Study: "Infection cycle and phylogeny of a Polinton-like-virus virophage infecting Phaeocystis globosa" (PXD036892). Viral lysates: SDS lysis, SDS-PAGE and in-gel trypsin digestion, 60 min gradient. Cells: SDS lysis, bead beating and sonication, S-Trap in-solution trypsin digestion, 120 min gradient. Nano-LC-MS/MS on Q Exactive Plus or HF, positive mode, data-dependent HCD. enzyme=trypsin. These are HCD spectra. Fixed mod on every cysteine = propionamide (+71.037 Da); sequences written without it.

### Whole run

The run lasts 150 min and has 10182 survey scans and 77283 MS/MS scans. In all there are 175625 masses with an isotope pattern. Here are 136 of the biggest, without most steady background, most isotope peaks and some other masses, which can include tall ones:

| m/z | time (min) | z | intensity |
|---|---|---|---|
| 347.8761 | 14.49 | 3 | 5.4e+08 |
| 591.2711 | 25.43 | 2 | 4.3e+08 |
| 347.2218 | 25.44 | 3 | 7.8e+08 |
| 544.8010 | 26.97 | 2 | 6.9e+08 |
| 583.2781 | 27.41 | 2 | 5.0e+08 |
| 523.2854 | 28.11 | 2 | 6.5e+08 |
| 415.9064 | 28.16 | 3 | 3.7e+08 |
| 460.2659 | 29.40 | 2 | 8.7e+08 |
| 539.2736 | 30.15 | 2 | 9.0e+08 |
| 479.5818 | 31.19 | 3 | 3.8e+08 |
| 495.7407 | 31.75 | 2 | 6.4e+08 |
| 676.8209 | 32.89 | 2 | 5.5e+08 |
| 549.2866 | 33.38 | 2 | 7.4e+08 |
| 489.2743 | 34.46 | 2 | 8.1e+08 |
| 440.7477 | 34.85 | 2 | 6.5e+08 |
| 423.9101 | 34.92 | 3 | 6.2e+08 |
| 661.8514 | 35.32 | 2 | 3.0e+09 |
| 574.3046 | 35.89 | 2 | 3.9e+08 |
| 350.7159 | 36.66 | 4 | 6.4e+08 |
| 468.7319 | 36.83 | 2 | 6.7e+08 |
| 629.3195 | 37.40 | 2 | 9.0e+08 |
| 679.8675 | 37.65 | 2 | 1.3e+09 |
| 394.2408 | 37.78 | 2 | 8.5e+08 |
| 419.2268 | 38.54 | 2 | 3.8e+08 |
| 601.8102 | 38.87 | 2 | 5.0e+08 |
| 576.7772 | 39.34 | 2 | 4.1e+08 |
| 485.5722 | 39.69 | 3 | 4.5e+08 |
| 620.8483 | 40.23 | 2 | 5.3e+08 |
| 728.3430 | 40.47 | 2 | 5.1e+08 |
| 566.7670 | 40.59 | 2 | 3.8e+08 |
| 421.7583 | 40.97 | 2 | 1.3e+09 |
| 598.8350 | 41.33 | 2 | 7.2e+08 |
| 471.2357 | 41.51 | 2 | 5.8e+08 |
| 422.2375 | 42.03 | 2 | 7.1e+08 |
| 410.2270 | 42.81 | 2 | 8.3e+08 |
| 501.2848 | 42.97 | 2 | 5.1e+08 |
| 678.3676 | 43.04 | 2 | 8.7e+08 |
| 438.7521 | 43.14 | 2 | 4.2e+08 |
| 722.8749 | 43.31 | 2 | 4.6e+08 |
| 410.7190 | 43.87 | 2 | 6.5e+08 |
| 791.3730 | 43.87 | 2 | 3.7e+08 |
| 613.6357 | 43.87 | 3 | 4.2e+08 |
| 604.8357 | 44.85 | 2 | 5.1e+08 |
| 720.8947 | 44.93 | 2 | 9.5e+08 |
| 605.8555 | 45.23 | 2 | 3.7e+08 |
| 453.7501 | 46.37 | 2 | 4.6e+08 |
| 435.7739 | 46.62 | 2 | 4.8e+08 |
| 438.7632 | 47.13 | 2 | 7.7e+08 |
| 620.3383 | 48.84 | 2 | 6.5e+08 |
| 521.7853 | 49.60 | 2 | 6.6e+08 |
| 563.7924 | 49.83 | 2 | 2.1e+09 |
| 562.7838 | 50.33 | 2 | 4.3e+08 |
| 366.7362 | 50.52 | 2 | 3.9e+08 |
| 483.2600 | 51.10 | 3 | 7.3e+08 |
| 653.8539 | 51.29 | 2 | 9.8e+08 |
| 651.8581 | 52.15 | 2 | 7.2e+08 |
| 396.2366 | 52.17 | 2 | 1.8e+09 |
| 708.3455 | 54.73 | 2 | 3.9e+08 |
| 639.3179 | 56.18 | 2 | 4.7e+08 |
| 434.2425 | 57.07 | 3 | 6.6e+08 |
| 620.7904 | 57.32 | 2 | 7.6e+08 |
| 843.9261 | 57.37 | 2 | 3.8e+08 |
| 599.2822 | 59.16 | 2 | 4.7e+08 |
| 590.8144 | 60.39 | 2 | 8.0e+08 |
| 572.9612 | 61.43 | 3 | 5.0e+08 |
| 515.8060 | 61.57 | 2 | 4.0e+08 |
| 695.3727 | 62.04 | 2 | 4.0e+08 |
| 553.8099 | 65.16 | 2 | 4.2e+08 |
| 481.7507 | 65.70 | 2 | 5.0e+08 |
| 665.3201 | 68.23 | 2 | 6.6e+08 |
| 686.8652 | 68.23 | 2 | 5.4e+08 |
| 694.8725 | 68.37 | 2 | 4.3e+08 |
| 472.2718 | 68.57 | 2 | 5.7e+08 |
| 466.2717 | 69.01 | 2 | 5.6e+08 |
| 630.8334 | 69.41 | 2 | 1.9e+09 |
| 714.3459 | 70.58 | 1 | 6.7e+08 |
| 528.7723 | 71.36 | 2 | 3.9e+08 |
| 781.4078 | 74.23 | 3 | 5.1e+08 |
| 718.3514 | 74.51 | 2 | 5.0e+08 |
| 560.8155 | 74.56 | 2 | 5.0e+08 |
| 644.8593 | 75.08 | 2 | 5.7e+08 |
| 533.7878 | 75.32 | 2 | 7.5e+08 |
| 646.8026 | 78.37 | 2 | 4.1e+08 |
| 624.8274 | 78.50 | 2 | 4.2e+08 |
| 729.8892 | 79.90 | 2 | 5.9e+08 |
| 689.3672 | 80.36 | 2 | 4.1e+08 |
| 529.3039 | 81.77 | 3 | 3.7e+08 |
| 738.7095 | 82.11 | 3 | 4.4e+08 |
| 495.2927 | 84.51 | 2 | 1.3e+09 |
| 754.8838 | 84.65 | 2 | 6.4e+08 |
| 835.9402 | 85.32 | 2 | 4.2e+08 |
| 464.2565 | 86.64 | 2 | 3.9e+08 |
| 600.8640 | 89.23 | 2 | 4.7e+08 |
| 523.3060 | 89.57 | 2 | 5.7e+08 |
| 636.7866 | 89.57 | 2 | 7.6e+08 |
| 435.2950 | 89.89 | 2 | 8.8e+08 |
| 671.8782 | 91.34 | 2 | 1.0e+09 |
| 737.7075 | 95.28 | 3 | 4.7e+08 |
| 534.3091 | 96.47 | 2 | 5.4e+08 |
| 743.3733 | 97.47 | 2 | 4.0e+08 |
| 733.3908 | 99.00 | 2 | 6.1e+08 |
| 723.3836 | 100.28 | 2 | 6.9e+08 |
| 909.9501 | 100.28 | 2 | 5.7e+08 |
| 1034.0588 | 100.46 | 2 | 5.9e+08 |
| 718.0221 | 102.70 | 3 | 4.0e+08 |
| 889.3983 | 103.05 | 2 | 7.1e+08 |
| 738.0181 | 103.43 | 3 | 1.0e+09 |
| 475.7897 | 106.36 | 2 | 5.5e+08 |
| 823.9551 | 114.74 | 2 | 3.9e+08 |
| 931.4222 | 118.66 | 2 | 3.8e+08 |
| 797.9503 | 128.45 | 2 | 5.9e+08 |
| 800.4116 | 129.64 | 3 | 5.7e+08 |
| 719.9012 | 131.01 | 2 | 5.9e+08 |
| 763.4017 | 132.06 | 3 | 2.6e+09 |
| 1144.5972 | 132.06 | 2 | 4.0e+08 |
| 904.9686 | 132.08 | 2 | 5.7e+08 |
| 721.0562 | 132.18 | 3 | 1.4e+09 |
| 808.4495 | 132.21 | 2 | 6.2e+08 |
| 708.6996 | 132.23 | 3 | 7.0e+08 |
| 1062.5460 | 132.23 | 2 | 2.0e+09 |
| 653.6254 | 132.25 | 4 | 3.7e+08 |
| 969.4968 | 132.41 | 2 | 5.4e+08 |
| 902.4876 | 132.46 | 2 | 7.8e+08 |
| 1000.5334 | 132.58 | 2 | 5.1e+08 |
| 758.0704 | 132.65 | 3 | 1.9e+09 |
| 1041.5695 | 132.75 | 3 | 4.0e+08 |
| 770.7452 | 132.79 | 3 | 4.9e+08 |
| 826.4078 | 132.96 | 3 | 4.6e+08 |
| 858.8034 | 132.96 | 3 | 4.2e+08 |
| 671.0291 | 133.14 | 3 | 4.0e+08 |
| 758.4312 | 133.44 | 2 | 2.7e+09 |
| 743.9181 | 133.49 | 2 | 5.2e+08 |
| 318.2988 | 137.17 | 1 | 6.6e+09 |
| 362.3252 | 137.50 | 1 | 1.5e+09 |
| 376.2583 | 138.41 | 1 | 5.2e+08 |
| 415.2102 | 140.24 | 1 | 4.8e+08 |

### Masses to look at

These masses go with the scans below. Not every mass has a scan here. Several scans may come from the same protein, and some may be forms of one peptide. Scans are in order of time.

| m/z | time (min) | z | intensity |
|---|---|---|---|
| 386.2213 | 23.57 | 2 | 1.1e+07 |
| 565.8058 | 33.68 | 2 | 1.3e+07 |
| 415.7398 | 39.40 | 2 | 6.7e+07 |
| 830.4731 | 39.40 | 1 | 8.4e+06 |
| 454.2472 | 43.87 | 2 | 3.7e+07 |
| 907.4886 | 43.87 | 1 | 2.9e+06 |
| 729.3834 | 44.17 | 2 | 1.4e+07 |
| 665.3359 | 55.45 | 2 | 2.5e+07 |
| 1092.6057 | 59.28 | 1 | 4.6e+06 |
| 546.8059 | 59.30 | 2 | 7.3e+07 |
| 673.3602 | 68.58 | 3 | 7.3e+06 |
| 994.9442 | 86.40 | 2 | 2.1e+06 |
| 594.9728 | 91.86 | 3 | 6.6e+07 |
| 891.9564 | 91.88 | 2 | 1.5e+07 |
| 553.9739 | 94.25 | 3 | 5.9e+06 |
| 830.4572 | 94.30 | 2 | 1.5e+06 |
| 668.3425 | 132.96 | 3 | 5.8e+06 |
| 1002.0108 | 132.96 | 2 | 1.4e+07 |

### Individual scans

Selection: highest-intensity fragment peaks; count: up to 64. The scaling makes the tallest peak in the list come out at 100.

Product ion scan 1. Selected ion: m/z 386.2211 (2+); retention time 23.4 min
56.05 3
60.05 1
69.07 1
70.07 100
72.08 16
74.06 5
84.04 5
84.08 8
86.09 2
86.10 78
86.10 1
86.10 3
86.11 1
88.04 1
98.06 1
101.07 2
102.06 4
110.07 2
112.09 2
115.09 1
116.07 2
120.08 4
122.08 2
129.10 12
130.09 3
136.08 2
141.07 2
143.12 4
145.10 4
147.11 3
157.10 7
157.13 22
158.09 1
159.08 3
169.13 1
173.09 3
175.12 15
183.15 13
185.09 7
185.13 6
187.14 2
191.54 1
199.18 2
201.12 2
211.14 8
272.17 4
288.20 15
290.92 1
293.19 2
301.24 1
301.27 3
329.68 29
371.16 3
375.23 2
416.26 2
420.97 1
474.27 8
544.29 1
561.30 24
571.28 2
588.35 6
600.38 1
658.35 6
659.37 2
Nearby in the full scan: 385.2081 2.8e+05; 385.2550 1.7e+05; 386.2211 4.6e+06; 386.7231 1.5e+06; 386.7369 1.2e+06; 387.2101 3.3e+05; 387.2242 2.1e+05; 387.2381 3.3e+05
Leading candidate: LPSGEIR
Estimated confidence: 0.75
Not ruled out: -
Peak annotations: 60.05 (immonium S) | 70.07 (immonium P) | 84.04 (immonium E-H2O) | 86.10 (immonium L/I) | 102.06 (immonium E) | 112.09 (immonium R-NH3) | 157.10 (internal PS-CO) | 158.09 (y1-NH3) | 175.12 (y1) | 183.15 (a2) | 185.09 (internal PS) | 211.14 (b2) | 288.20 (y2) | 329.68 (y6^2) | 371.16 (internal PSGE) | 474.27 (y4) | 561.30 (y5) | 658.35 (y6)

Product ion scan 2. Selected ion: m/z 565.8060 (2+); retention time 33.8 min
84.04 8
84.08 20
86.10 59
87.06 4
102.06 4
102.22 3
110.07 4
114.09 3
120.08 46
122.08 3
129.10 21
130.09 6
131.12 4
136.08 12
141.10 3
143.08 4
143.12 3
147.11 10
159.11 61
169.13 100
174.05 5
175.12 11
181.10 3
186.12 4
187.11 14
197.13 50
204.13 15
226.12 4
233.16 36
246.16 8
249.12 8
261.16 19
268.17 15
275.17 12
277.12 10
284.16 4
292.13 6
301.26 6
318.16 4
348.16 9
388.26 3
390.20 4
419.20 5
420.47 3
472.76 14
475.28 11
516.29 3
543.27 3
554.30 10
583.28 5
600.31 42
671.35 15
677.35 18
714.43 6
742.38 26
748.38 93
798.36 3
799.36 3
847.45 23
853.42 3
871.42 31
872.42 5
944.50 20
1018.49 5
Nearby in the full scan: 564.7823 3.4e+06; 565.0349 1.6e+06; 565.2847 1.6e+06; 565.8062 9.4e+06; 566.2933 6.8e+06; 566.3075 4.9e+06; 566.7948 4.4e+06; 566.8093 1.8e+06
Leading candidate: SVPVASDSLAGK
Estimated confidence: 0.99
Not ruled out: -
Peak annotations: 84.08 (immonium K-NH3) | 86.10 (immonium L/I) | 129.10 (y1-H2O) | 130.09 (y1-NH3) | 147.11 (y1) | 159.11 (a2) | 186.12 (y2-H2O) | 187.11 (b2) | 204.13 (y2) | 268.17 (internal PVA) | 275.17 (y3) | 284.16 (b3) | 388.26 (y4) | 472.76 (y10^2) | 475.28 (y5) | 677.35 (y7) | 748.38 (y8) | 847.45 (y9) | 944.50 (y10)

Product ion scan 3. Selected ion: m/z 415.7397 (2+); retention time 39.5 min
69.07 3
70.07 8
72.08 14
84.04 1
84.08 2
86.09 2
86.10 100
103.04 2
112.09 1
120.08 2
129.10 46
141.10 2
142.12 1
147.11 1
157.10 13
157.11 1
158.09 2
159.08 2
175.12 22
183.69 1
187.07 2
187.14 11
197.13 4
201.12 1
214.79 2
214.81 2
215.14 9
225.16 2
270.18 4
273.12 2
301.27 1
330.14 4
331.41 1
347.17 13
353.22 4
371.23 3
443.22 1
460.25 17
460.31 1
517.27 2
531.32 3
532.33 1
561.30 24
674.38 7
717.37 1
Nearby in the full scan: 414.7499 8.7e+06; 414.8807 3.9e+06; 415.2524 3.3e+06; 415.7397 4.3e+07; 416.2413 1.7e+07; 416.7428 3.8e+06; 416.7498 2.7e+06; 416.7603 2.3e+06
Leading candidate: GVITLGDR
Estimated confidence: 0.98
Not ruled out: -
Peak annotations: 72.08 (immonium V) | 86.10 (immonium L/I) | 112.09 (immonium R-NH3) | 129.10 (a2) | 157.10 (b2) | 157.11 (y1-H2O) | 158.09 (y1-NH3) | 175.12 (y1) | 187.14 (internal IT-CO) | 197.13 (internal IT-H2O) | 215.14 (internal IT) | 270.18 (b3) | 273.12 (y2-NH3) | 330.14 (y3-NH3) | 347.17 (y3) | 353.22 (b4-H2O) | 371.23 (b4) | 443.22 (y4-NH3) | 460.25 (y4) | 561.30 (y5) | 674.38 (y6)

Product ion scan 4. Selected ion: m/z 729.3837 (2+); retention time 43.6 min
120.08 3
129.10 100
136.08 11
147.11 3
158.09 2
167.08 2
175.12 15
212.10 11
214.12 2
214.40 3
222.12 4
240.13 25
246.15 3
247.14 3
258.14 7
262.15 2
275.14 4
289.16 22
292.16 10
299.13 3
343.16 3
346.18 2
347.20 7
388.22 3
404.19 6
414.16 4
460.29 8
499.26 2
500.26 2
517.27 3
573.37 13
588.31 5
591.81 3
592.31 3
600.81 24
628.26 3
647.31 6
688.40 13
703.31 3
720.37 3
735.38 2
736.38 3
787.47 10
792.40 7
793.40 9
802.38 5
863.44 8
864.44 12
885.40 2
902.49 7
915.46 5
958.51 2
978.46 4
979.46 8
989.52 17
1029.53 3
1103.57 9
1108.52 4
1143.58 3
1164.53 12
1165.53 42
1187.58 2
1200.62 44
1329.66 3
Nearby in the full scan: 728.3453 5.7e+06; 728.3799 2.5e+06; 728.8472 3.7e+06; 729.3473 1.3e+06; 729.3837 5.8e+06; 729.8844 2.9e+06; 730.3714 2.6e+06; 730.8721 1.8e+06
Leading candidate: KEPNSDVDIITAR
Estimated confidence: 0.99
Not ruled out: -
Peak annotations: 158.09 (y1-NH3) | 175.12 (y1) | 240.13 (b2-H2O) | 246.15 (y2) | 258.14 (b2) | 299.13 (internal PNS) | 347.20 (y3) | 414.16 (internal PNSD) | 460.29 (y4) | 573.37 (y5) | 591.81 (y11-H2O^2) | 592.31 (y11-NH3^2) | 600.81 (y11^2) | 628.26 (internal PNSDVD) | 688.40 (y6) | 720.37 (prec-H2O^2) | 787.47 (y7) | 885.40 (b8) | 902.49 (y8) | 989.52 (y9) | 1103.57 (y10) | 1200.62 (y11) | 1329.66 (y12)

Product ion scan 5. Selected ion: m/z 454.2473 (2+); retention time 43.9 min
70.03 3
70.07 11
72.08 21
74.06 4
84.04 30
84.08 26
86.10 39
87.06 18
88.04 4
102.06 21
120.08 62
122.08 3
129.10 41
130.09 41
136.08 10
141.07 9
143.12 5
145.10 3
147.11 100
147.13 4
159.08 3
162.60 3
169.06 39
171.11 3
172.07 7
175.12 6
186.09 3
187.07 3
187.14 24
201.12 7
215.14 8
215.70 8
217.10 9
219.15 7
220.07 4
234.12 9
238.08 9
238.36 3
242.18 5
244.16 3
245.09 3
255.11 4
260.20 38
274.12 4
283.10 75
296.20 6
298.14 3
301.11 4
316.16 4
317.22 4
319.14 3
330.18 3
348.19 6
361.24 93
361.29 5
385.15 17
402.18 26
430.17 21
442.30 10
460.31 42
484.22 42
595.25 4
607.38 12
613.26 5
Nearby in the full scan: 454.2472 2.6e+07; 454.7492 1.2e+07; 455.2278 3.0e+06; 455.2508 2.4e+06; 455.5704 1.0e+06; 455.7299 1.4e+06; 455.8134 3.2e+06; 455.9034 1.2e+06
Leading candidate: EGNFVTLK
Estimated confidence: 0.95
Not ruled out: -
Peak annotations: 72.08 (immonium V) | 74.06 (immonium T) | 84.04 (immonium E-H2O) | 84.08 (immonium K-NH3) | 86.10 (immonium L/I) | 87.06 (immonium N) | 102.06 (a1) | 120.08 (immonium F) | 129.10 (y1-H2O) | 130.09 (y1-NH3) | 147.11 (y1) | 159.08 (a2) | 169.06 (b2-H2O) | 172.07 (internal GN) | 187.07 (b2) | 187.14 (internal TL-CO) | 201.12 (internal VT) | 215.14 (internal TL) | 242.18 (y2-H2O) | 260.20 (y2) | 283.10 (b3-H2O) | 301.11 (b3) | 319.14 (internal GNF) | 361.24 (y3) | 430.17 (b4-H2O) | 442.30 (y4-H2O) | 460.31 (y4) | 607.38 (y5)

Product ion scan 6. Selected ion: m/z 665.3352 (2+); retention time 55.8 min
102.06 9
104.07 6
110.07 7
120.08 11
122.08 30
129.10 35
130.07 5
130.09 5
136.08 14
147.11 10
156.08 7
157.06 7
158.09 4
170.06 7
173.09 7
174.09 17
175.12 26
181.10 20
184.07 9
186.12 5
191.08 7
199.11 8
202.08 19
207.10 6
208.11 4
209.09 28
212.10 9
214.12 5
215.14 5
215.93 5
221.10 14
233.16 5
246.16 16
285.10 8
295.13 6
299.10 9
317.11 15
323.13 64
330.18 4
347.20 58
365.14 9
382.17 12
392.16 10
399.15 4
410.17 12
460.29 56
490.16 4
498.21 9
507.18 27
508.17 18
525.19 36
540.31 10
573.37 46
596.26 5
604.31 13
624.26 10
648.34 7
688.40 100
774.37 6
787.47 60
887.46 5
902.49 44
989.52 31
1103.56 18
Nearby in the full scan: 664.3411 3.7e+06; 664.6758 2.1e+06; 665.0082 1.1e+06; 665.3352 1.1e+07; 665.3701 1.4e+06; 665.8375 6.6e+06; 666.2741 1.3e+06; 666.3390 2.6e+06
Relative to scan 4, the neutral mass is about 128.10 Da lighter. The peaks in common include scan 4's y3, y4, y5, y6, y7, y8, y9 and y10.
Leading candidate: EPNSDVDIITAR
Estimated confidence: 0.99
Not ruled out: -
Peak annotations: 102.06 (a1) | 158.09 (y1-NH3) | 173.09 (internal TA) | 174.09 (internal NS-CO) | 175.12 (y1) | 184.07 (internal NS-H2O) | 199.11 (a2) | 202.08 (internal NS) | 209.09 (b2-H2O) | 212.10 (internal PN) | 215.14 (internal IT) | 246.16 (y2) | 299.10 (internal NSD-H2O) | 317.11 (internal NSD) | 323.13 (b3-H2O) | 330.18 (y3-NH3) | 347.20 (y3) | 410.17 (b4-H2O) | 460.29 (y4) | 525.19 (b5-H2O) | 573.37 (y5) | 624.26 (b6-H2O) | 688.40 (y6) | 787.47 (y7) | 902.49 (y8) | 989.52 (y9) | 1103.56 (y10)

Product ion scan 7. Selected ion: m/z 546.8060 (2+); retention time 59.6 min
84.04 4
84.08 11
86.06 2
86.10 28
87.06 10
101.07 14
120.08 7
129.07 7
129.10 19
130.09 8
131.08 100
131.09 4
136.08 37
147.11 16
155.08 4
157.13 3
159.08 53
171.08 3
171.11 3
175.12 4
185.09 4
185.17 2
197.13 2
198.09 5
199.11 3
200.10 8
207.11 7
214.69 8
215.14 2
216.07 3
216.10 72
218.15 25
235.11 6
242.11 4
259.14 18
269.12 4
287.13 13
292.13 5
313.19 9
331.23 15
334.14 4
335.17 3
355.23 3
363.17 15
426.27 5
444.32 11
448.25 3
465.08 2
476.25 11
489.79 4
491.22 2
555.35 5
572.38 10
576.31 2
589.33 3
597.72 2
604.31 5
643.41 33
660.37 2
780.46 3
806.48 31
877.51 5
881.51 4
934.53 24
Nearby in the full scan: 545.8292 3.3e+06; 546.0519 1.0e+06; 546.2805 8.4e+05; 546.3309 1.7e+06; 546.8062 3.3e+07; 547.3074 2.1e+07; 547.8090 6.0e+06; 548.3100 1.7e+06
Leading candidate: SAGAYAQLIAK
Estimated confidence: 0.99
Not ruled out: -
Peak annotations: 84.04 (immonium Q-NH3) | 84.08 (immonium K-NH3) | 86.10 (immonium L/I) | 101.07 (immonium Q) | 129.07 (internal AG) | 129.10 (y1-H2O) | 130.09 (y1-NH3) | 131.08 (a2) | 136.08 (immonium Y) | 147.11 (y1) | 159.08 (b2) | 198.09 (b3-H2O) | 200.10 (internal AQ) | 207.11 (internal AY-CO) | 216.10 (b3) | 218.15 (y2) | 235.11 (internal AY) | 259.14 (a4) | 269.12 (b4-H2O) | 287.13 (b4) | 292.13 (internal GAY) | 313.19 (internal AQL) | 331.23 (y3) | 355.23 (internal QLI) | 363.17 (internal YAQ) | 426.27 (internal AQLI) | 444.32 (y4) | 476.25 (internal YAQL) | 555.35 (y5-NH3) | 572.38 (y5) | 643.41 (y6) | 806.48 (y7) | 877.51 (y8) | 934.53 (y9)

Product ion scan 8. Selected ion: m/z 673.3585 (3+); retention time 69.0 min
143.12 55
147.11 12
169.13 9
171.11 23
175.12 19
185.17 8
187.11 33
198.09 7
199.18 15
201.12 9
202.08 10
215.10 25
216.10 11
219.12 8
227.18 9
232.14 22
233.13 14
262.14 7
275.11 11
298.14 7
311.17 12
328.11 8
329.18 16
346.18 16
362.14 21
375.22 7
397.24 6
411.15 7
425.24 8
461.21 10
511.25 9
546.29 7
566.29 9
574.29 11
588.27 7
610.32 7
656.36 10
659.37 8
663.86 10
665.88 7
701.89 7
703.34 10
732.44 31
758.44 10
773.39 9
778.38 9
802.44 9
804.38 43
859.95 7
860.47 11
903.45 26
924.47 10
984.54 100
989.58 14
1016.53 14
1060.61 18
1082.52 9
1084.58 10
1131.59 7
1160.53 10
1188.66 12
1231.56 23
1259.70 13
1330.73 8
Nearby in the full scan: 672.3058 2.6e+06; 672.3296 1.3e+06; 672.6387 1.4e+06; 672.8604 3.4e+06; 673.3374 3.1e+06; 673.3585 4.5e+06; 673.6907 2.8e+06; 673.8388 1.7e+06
Leading candidate: AVEDTTAAAQAE[Methyl]KPVFLSR
Estimated confidence: 0.25
Not ruled out: AVEDTTAAAQAEK[Methyl]PVFLSR, 0.20; AVEDTTAAAQAEKPVFLSR[Methyl], 0.15
Positional isomers that this scan does not fully resolve.
Peak annotations under the best match: 143.12 (a2) | 171.11 (b2) | 175.12 (y1) | 665.88 (y12^2) | 802.44 (y15^2) | 859.95 (y16^2) | 924.47 (y17^2) | 989.58 (y8) | 1060.61 (y9) | 1188.66 (y10) | 1259.70 (y11) | 1330.73 (y12)

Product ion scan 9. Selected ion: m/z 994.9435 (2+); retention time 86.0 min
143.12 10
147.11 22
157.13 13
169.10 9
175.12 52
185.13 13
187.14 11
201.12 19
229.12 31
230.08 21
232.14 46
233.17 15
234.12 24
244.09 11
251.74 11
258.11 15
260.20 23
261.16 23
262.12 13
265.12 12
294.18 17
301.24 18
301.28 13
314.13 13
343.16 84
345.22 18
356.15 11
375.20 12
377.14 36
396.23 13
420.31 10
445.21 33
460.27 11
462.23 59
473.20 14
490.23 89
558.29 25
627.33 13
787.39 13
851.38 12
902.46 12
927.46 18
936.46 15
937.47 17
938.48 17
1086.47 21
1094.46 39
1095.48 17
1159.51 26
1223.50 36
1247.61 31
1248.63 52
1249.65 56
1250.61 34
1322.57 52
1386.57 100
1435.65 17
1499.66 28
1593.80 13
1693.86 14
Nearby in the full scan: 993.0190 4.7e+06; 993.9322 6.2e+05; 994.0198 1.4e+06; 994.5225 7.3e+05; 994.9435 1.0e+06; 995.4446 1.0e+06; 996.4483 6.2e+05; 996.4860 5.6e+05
Leading candidate: LDNFIYENEDEM[Oxidation]AELK
Estimated confidence: 0.99
Not ruled out: -
Peak annotations: 147.11 (y1) | 201.12 (a2) | 229.12 (b2) | 260.20 (y2) | 343.16 (b3) | 375.20 (internal NFI) | 377.14 (internal DNF) | 460.27 (y4) | 473.20 (b4-NH3) | 490.23 (b4) | 787.39 (y7-CH4SO) | 851.38 (y7) | 1094.46 (y9) | 1159.51 (y10-CH4SO) | 1223.50 (y10) | 1322.57 (y11-CH4SO) | 1386.57 (y11) | 1435.65 (y12-CH4SO) | 1499.66 (y12)

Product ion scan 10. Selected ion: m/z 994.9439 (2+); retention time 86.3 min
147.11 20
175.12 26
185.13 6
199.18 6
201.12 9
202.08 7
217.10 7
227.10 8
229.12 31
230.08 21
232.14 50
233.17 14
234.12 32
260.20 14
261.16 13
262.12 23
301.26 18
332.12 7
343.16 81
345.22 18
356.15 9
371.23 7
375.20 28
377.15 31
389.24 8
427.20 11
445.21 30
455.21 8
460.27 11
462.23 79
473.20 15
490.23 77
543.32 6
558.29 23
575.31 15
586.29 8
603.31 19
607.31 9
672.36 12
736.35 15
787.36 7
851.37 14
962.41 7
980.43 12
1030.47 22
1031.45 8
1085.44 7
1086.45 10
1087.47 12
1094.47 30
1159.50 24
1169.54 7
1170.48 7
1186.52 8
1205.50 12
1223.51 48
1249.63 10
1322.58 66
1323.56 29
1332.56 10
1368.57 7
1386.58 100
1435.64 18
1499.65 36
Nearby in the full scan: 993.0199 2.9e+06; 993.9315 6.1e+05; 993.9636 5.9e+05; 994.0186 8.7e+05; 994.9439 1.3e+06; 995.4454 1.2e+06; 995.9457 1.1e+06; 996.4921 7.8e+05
Same precursor as scan 9 and at about the same time. Recurring here: scan 9's y1, y2, y4, y7, y9, y10, y11 and y12.
Leading candidate: LDNFIYENEDEM[Oxidation]AELK
Estimated confidence: 0.99
Not ruled out: -
Peak annotations: 147.11 (y1) | 201.12 (a2) | 202.08 (internal DN-CO) | 229.12 (b2) | 230.08 (internal DN) | 233.17 (internal FI-CO) | 234.12 (internal NF-CO) | 260.20 (y2) | 261.16 (internal FI) | 262.12 (internal NF) | 343.16 (b3) | 371.23 (y3-H2O) | 375.20 (internal NFI) | 377.15 (internal DNF) | 389.24 (y3) | 460.27 (y4) | 462.23 (a4) | 473.20 (b4-NH3) | 490.23 (b4) | 543.32 (y5-CH4SO) | 575.31 (a5) | 586.29 (b5-NH3) | 603.31 (b5) | 607.31 (y5) | 672.36 (y6-CH4SO) | 736.35 (y6) | 851.37 (y7) | 962.41 (y8-H2O) | 980.43 (y8) | 1030.47 (y9-CH4SO) | 1094.47 (y9) | 1159.50 (y10-CH4SO) | 1205.50 (y10-H2O) | 1223.51 (y10) | 1322.58 (y11-CH4SO) | 1368.57 (y11-H2O) | 1386.58 (y11) | 1499.65 (y12)

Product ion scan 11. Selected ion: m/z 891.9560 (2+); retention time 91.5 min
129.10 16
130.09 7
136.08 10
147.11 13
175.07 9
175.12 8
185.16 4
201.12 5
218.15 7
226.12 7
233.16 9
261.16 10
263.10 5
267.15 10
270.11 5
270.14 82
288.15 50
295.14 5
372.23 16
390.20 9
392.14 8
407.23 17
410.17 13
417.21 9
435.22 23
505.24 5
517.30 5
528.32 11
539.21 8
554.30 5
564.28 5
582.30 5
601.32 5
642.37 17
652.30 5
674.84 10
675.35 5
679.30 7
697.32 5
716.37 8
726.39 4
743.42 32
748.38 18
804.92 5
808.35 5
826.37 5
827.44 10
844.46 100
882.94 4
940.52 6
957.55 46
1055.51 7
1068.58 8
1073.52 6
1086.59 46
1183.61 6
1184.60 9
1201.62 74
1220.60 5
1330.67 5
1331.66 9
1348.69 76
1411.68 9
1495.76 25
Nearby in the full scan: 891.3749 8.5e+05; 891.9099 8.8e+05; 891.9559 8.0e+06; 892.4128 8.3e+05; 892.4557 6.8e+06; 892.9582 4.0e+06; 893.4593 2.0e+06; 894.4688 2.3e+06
Leading candidate: SSLFFDEITTNRPQK
Estimated confidence: 0.99
Not ruled out: -
Peak annotations: 129.10 (y1-H2O) | 130.09 (y1-NH3) | 147.11 (y1) | 175.07 (b2) | 201.12 (internal SL) | 226.12 (internal PQ) | 233.16 (internal LF-CO) | 261.16 (internal LF) | 263.10 (internal FD) | 267.15 (internal FF-CO) | 270.14 (b3-H2O) | 288.15 (b3) | 295.14 (internal FF) | 372.23 (y3) | 392.14 (internal FDE) | 407.23 (a4) | 410.17 (internal FFD) | 417.21 (b4-H2O) | 435.22 (b4) | 528.32 (y4) | 539.21 (internal FFDE) | 554.30 (a5) | 564.28 (b5-H2O) | 582.30 (b5) | 642.37 (y5) | 674.84 (y11^2) | 679.30 (b6-H2O) | 697.32 (b6) | 726.39 (y6-NH3) | 743.42 (y6) | 748.38 (y12^2) | 804.92 (y13^2) | 808.35 (b7-H2O) | 826.37 (b7) | 827.44 (y7-NH3) | 844.46 (y7) | 882.94 (prec-H2O^2) | 940.52 (y8-NH3) | 957.55 (y8) | 1068.58 (y9-H2O) | 1086.59 (y9) | 1183.61 (y10-H2O) | 1184.60 (y10-NH3) | 1201.62 (y10) | 1330.67 (y11-H2O) | 1331.66 (y11-NH3) | 1348.69 (y11) | 1411.68 (b12) | 1495.76 (y12)

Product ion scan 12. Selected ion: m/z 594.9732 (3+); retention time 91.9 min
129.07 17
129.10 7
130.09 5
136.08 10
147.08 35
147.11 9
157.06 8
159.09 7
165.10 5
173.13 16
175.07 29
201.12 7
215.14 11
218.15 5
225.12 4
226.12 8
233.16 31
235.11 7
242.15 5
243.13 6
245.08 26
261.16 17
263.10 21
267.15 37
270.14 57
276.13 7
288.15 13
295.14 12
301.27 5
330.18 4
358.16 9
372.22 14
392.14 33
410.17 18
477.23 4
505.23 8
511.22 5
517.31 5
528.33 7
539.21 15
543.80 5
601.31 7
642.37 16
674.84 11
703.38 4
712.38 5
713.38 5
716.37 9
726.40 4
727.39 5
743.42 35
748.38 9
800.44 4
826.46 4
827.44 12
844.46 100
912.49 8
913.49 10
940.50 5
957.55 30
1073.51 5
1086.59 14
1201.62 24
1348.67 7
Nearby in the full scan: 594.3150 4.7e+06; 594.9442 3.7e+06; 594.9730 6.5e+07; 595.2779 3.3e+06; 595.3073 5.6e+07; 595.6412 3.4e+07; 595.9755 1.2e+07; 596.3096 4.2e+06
The same neutral mass as scan 11, in a different charge state and at about the same time. The peaks in common include that scan's y6, y7, y8, y9, y10, y11, y11^2 and y12^2.
Leading candidate: SSLFFDEITTNRPQK
Estimated confidence: 0.99
Not ruled out: -
Peak annotations: 129.10 (y1-H2O) | 130.09 (y1-NH3) | 147.08 (a2) | 147.11 (y1) | 157.06 (b2-H2O) | 173.13 (internal SL-CO) | 175.07 (b2) | 201.12 (internal SL) | 215.14 (internal IT) | 225.12 (internal EI-H2O) | 226.12 (internal PQ) | 233.16 (internal LF-CO) | 235.11 (internal FD-CO) | 243.13 (internal EI) | 245.08 (internal DE) | 261.16 (internal LF) | 263.10 (internal FD) | 267.15 (internal FF-CO) | 270.14 (b3-H2O) | 288.15 (b3) | 295.14 (internal FF) | 358.16 (internal DEI) | 372.22 (y3) | 392.14 (internal FDE) | 410.17 (internal FFD) | 505.23 (internal FDEI) | 528.33 (y4) | 539.21 (internal FFDE) | 543.80 (y9^2) | 601.31 (y10^2) | 642.37 (y5) | 674.84 (y11^2) | 726.40 (y6-NH3) | 743.42 (y6) | 748.38 (y12^2) | 826.46 (y7-H2O) | 827.44 (y7-NH3) | 844.46 (y7) | 957.55 (y8) | 1086.59 (y9) | 1201.62 (y10) | 1348.67 (y11)

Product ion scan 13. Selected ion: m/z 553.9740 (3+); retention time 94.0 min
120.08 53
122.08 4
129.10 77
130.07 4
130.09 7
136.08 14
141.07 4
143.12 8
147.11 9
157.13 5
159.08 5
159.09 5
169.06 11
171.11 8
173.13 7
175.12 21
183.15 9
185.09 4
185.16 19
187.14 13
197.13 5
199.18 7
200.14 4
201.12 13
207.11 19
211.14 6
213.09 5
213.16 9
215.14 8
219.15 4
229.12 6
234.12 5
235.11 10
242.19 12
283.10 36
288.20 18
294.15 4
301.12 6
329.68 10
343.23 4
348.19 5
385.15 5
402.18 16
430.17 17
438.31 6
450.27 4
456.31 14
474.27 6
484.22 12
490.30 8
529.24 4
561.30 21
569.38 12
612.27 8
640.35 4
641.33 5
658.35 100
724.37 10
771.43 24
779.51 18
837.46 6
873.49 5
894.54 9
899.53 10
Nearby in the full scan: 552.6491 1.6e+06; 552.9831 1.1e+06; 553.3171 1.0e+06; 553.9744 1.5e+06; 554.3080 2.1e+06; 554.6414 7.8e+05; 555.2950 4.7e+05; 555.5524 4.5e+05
Leading candidate: EGNFVTLKLPSGEIR
Estimated confidence: 0.99
Not ruled out: -
Peak annotations: 120.08 (immonium F) | 159.08 (a2) | 169.06 (b2-H2O) | 173.13 (internal VT-CO) | 175.12 (y1) | 183.15 (internal LP-CO) | 185.09 (internal PS) | 187.14 (internal TL-CO) | 197.13 (internal TL-H2O) | 201.12 (internal VT) | 211.14 (internal LP) | 215.14 (internal TL) | 242.19 (internal LK) | 283.10 (b3-H2O) | 288.20 (y2) | 301.12 (b3) | 329.68 (y6^2) | 343.23 (internal TLK) | 348.19 (internal FVT) | 430.17 (b4-H2O) | 450.27 (y8^2) | 474.27 (y4) | 529.24 (b5-H2O) | 561.30 (y5) | 640.35 (y6-H2O) | 641.33 (y6-NH3) | 658.35 (y6) | 771.43 (y7) | 899.53 (y8)

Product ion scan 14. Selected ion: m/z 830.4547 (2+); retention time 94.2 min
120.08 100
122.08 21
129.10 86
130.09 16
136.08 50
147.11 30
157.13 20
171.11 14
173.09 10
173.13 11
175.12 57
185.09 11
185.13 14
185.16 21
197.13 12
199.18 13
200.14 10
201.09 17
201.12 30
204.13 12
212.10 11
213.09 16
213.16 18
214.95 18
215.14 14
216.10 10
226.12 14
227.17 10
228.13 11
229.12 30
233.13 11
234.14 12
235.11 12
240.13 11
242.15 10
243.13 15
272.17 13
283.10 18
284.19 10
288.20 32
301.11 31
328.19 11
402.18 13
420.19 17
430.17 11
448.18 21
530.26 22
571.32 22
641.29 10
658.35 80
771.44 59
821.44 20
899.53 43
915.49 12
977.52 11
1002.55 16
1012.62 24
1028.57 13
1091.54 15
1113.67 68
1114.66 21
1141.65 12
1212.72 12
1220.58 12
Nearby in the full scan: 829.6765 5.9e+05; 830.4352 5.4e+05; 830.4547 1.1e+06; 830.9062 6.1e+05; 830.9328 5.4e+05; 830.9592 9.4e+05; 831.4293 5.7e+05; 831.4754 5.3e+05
Same neutral mass as scan 13, in a different charge state and at about the same time. The peaks in common include that scan's b3, y1, y2, y6, y7 and y8.
Leading candidate: EGNFVTLKLPSGEIR
Estimated confidence: 0.99
Not ruled out: -
Peak annotations: 120.08 (immonium F) | 173.13 (internal VT-CO) | 175.12 (y1) | 185.09 (internal PS) | 197.13 (internal TL-H2O) | 201.12 (internal VT) | 215.14 (internal TL) | 243.13 (internal EI) | 283.10 (b3-H2O) | 288.20 (y2) | 301.11 (b3) | 420.19 (a4) | 430.17 (b4-H2O) | 448.18 (b4) | 658.35 (y6) | 771.44 (y7) | 821.44 (prec-H2O^2) | 899.53 (y8) | 1002.55 (b9) | 1012.62 (y9) | 1113.67 (y10) | 1212.72 (y11)

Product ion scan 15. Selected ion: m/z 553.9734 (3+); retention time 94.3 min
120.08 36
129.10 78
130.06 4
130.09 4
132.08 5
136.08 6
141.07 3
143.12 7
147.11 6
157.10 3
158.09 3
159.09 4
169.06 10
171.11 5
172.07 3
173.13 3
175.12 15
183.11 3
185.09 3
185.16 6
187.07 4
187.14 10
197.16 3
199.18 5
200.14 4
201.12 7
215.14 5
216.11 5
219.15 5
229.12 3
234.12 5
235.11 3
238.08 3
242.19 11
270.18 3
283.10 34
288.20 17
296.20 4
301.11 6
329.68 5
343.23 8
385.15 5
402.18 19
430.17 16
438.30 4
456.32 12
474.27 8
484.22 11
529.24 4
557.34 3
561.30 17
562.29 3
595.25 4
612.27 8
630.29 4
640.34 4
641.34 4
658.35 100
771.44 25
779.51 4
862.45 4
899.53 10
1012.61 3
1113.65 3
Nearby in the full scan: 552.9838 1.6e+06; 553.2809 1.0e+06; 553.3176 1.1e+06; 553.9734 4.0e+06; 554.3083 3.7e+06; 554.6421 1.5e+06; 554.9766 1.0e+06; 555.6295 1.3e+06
Same precursor as scan 13 and at about the same time. The peaks in common include scan 13's y1, y2, y4, y5, y6, y6^2, y7 and y8.
Leading candidate: EGNFVTLKLPSGEIR
Estimated confidence: 0.99
Not ruled out: -
Peak annotations: 120.08 (immonium F) | 157.10 (internal PS-CO) | 158.09 (y1-NH3) | 169.06 (b2-H2O) | 172.07 (internal GN) | 173.13 (internal VT-CO) | 175.12 (y1) | 183.11 (internal VT-H2O) | 185.09 (internal PS) | 187.07 (b2) | 187.14 (internal TL-CO) | 201.12 (internal VT) | 215.14 (internal TL) | 242.19 (internal LK) | 283.10 (b3-H2O) | 288.20 (y2) | 301.11 (b3) | 329.68 (y6^2) | 343.23 (internal TLK) | 430.17 (b4-H2O) | 456.32 (internal TLKL) | 474.27 (y4) | 529.24 (b5-H2O) | 557.34 (y10^2) | 561.30 (y5) | 630.29 (b6-H2O) | 640.34 (y6-H2O) | 658.35 (y6) | 771.44 (y7) | 899.53 (y8) | 1012.61 (y9)

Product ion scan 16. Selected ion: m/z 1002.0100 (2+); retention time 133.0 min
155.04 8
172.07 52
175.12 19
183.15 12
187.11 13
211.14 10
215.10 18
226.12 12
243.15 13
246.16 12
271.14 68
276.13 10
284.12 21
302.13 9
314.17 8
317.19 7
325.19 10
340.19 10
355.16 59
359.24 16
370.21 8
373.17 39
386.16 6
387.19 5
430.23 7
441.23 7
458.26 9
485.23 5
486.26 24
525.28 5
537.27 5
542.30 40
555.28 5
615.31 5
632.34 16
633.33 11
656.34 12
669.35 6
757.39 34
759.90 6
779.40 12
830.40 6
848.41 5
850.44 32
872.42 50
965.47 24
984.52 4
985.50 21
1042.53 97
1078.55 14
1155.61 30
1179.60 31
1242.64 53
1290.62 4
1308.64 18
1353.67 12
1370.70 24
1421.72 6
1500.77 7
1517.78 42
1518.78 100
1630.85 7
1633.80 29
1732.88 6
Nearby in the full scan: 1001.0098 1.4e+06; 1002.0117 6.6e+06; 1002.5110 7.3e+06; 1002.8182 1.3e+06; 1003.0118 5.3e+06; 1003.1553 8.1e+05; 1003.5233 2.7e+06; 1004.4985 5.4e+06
Leading candidate: DVSAIFQSLGIDTNPQAAR
Estimated confidence: 0.99
Not ruled out: -
Peak annotations: 175.12 (y1) | 187.11 (a2) | 215.10 (b2) | 226.12 (internal PQ) | 246.16 (y2) | 271.14 (internal QAA) | 276.13 (internal FQ) | 284.12 (b3-H2O) | 302.13 (b3) | 317.19 (y3) | 355.16 (b4-H2O) | 373.17 (b4) | 387.19 (internal GIDT) | 458.26 (a5) | 486.26 (b5) | 525.28 (y5-NH3) | 542.30 (y5) | 615.31 (b6-H2O) | 633.33 (b6) | 656.34 (y6) | 757.39 (y7) | 830.40 (b8-H2O) | 848.41 (b8) | 872.42 (y8) | 985.50 (y9) | 1042.53 (y10) | 1155.61 (y11) | 1242.64 (y12) | 1353.67 (y13-NH3) | 1370.70 (y13) | 1517.78 (y14) | 1630.85 (y15)

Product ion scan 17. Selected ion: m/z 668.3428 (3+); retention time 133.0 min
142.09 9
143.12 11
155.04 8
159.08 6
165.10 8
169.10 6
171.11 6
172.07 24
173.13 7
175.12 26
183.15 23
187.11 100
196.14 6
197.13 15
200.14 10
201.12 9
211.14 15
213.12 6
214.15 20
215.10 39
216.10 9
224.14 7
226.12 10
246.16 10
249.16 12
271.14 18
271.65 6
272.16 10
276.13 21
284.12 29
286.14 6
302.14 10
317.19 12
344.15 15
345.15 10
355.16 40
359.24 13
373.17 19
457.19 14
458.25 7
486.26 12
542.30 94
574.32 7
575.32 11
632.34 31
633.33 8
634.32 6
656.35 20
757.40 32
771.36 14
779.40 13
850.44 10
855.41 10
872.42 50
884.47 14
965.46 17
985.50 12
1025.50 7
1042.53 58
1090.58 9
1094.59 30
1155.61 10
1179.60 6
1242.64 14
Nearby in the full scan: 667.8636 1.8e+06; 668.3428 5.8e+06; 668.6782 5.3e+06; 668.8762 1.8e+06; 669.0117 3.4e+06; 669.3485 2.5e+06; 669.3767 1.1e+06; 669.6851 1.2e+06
The same neutral mass as scan 16, in a different charge state and at about the same time. The peaks in common include scan 16's y5, y6, y7, y8, y9, y10, y11 and y12.
Leading candidate: DVSAIFQSLGIDTNPQAAR
Estimated confidence: 0.99
Not ruled out: -
Peak annotations: 143.12 (internal LG-CO) | 159.08 (internal SA) | 171.11 (internal LG) | 173.13 (internal SL-CO) | 175.12 (y1) | 187.11 (a2) | 201.12 (internal SL) | 215.10 (b2) | 216.10 (internal QS) | 226.12 (internal PQ) | 246.16 (y2) | 271.14 (internal QAA) | 271.65 (y5^2) | 272.16 (internal SAI) | 276.13 (internal FQ) | 284.12 (b3-H2O) | 286.14 (internal GID) | 302.14 (b3) | 317.19 (y3) | 355.16 (b4-H2O) | 373.17 (b4) | 486.26 (b5) | 542.30 (y5) | 633.33 (b6) | 656.35 (y6) | 757.40 (y7) | 872.42 (y8) | 985.50 (y9) | 1025.50 (y10-NH3) | 1042.53 (y10) | 1155.61 (y11) | 1242.64 (y12)

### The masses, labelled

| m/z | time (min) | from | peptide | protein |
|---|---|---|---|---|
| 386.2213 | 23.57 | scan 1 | LPSGEIR (uncertain) | rpl2, if the peptide is right |
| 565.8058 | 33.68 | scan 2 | SVPVASDSLAGK | RanBP2-type domain-containing protein (A0A7S0F486) |
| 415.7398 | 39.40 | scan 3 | GVITLGDR | rpl2 |
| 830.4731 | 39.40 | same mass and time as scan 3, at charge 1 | GVITLGDR | rpl2 |
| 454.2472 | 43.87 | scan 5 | EGNFVTLK | rpl2 |
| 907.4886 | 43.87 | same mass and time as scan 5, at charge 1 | EGNFVTLK | rpl2 |
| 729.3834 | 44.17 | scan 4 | KEPNSDVDIITAR | rpl2 |
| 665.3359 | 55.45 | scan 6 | EPNSDVDIITAR | rpl2 |
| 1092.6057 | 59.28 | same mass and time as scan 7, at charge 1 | SAGAYAQLIAK | rpl2 |
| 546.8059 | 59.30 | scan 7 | SAGAYAQLIAK | rpl2 |
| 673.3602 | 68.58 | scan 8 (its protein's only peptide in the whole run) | AVEDTTAAAQAE[Methyl]KPVFLSR (only a guess) | PRP28/DDX23-like helical domain-containing protein (A0A7S0I0U1), if the peptide is right (rests on one peptide) |
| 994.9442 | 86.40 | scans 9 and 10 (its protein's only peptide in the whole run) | LDNFIYENEDEM[Oxidation]AELK | Protein kinase domain-containing protein (A0A7S0E1V6) (rests on one peptide) |
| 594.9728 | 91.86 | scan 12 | SSLFFDEITTNRPQK | rpl2 |
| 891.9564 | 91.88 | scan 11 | SSLFFDEITTNRPQK | rpl2 |
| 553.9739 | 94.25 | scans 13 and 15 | EGNFVTLKLPSGEIR | rpl2 |
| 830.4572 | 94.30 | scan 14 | EGNFVTLKLPSGEIR | rpl2 |
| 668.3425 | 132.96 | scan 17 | DVSAIFQSLGIDTNPQAAR | RanBP2-type domain-containing protein (A0A7S0F486) |
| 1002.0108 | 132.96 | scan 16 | DVSAIFQSLGIDTNPQAAR | RanBP2-type domain-containing protein (A0A7S0F486) |

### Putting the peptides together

- Scans 2, 16 and 17: 2 peptides of RanBP2-type domain-containing protein (PANT1444_LOCUS16521, A0A7S0F486, Phaeocystis antarctica). These scans cover residues 40-58 and 309-320 of its 337 residues.
- Scans 3, 4, 5, 6, 7, 11, 12, 13, 14 and 15: 7 peptides of Large ribosomal subunit protein uL2m (rpl2, G9FI66, Phaeocystis antarctica). These scans cover residues 17-31, 47-54, 70-82 and 162-187 of its 280 residues. Scan 1 may belong here too.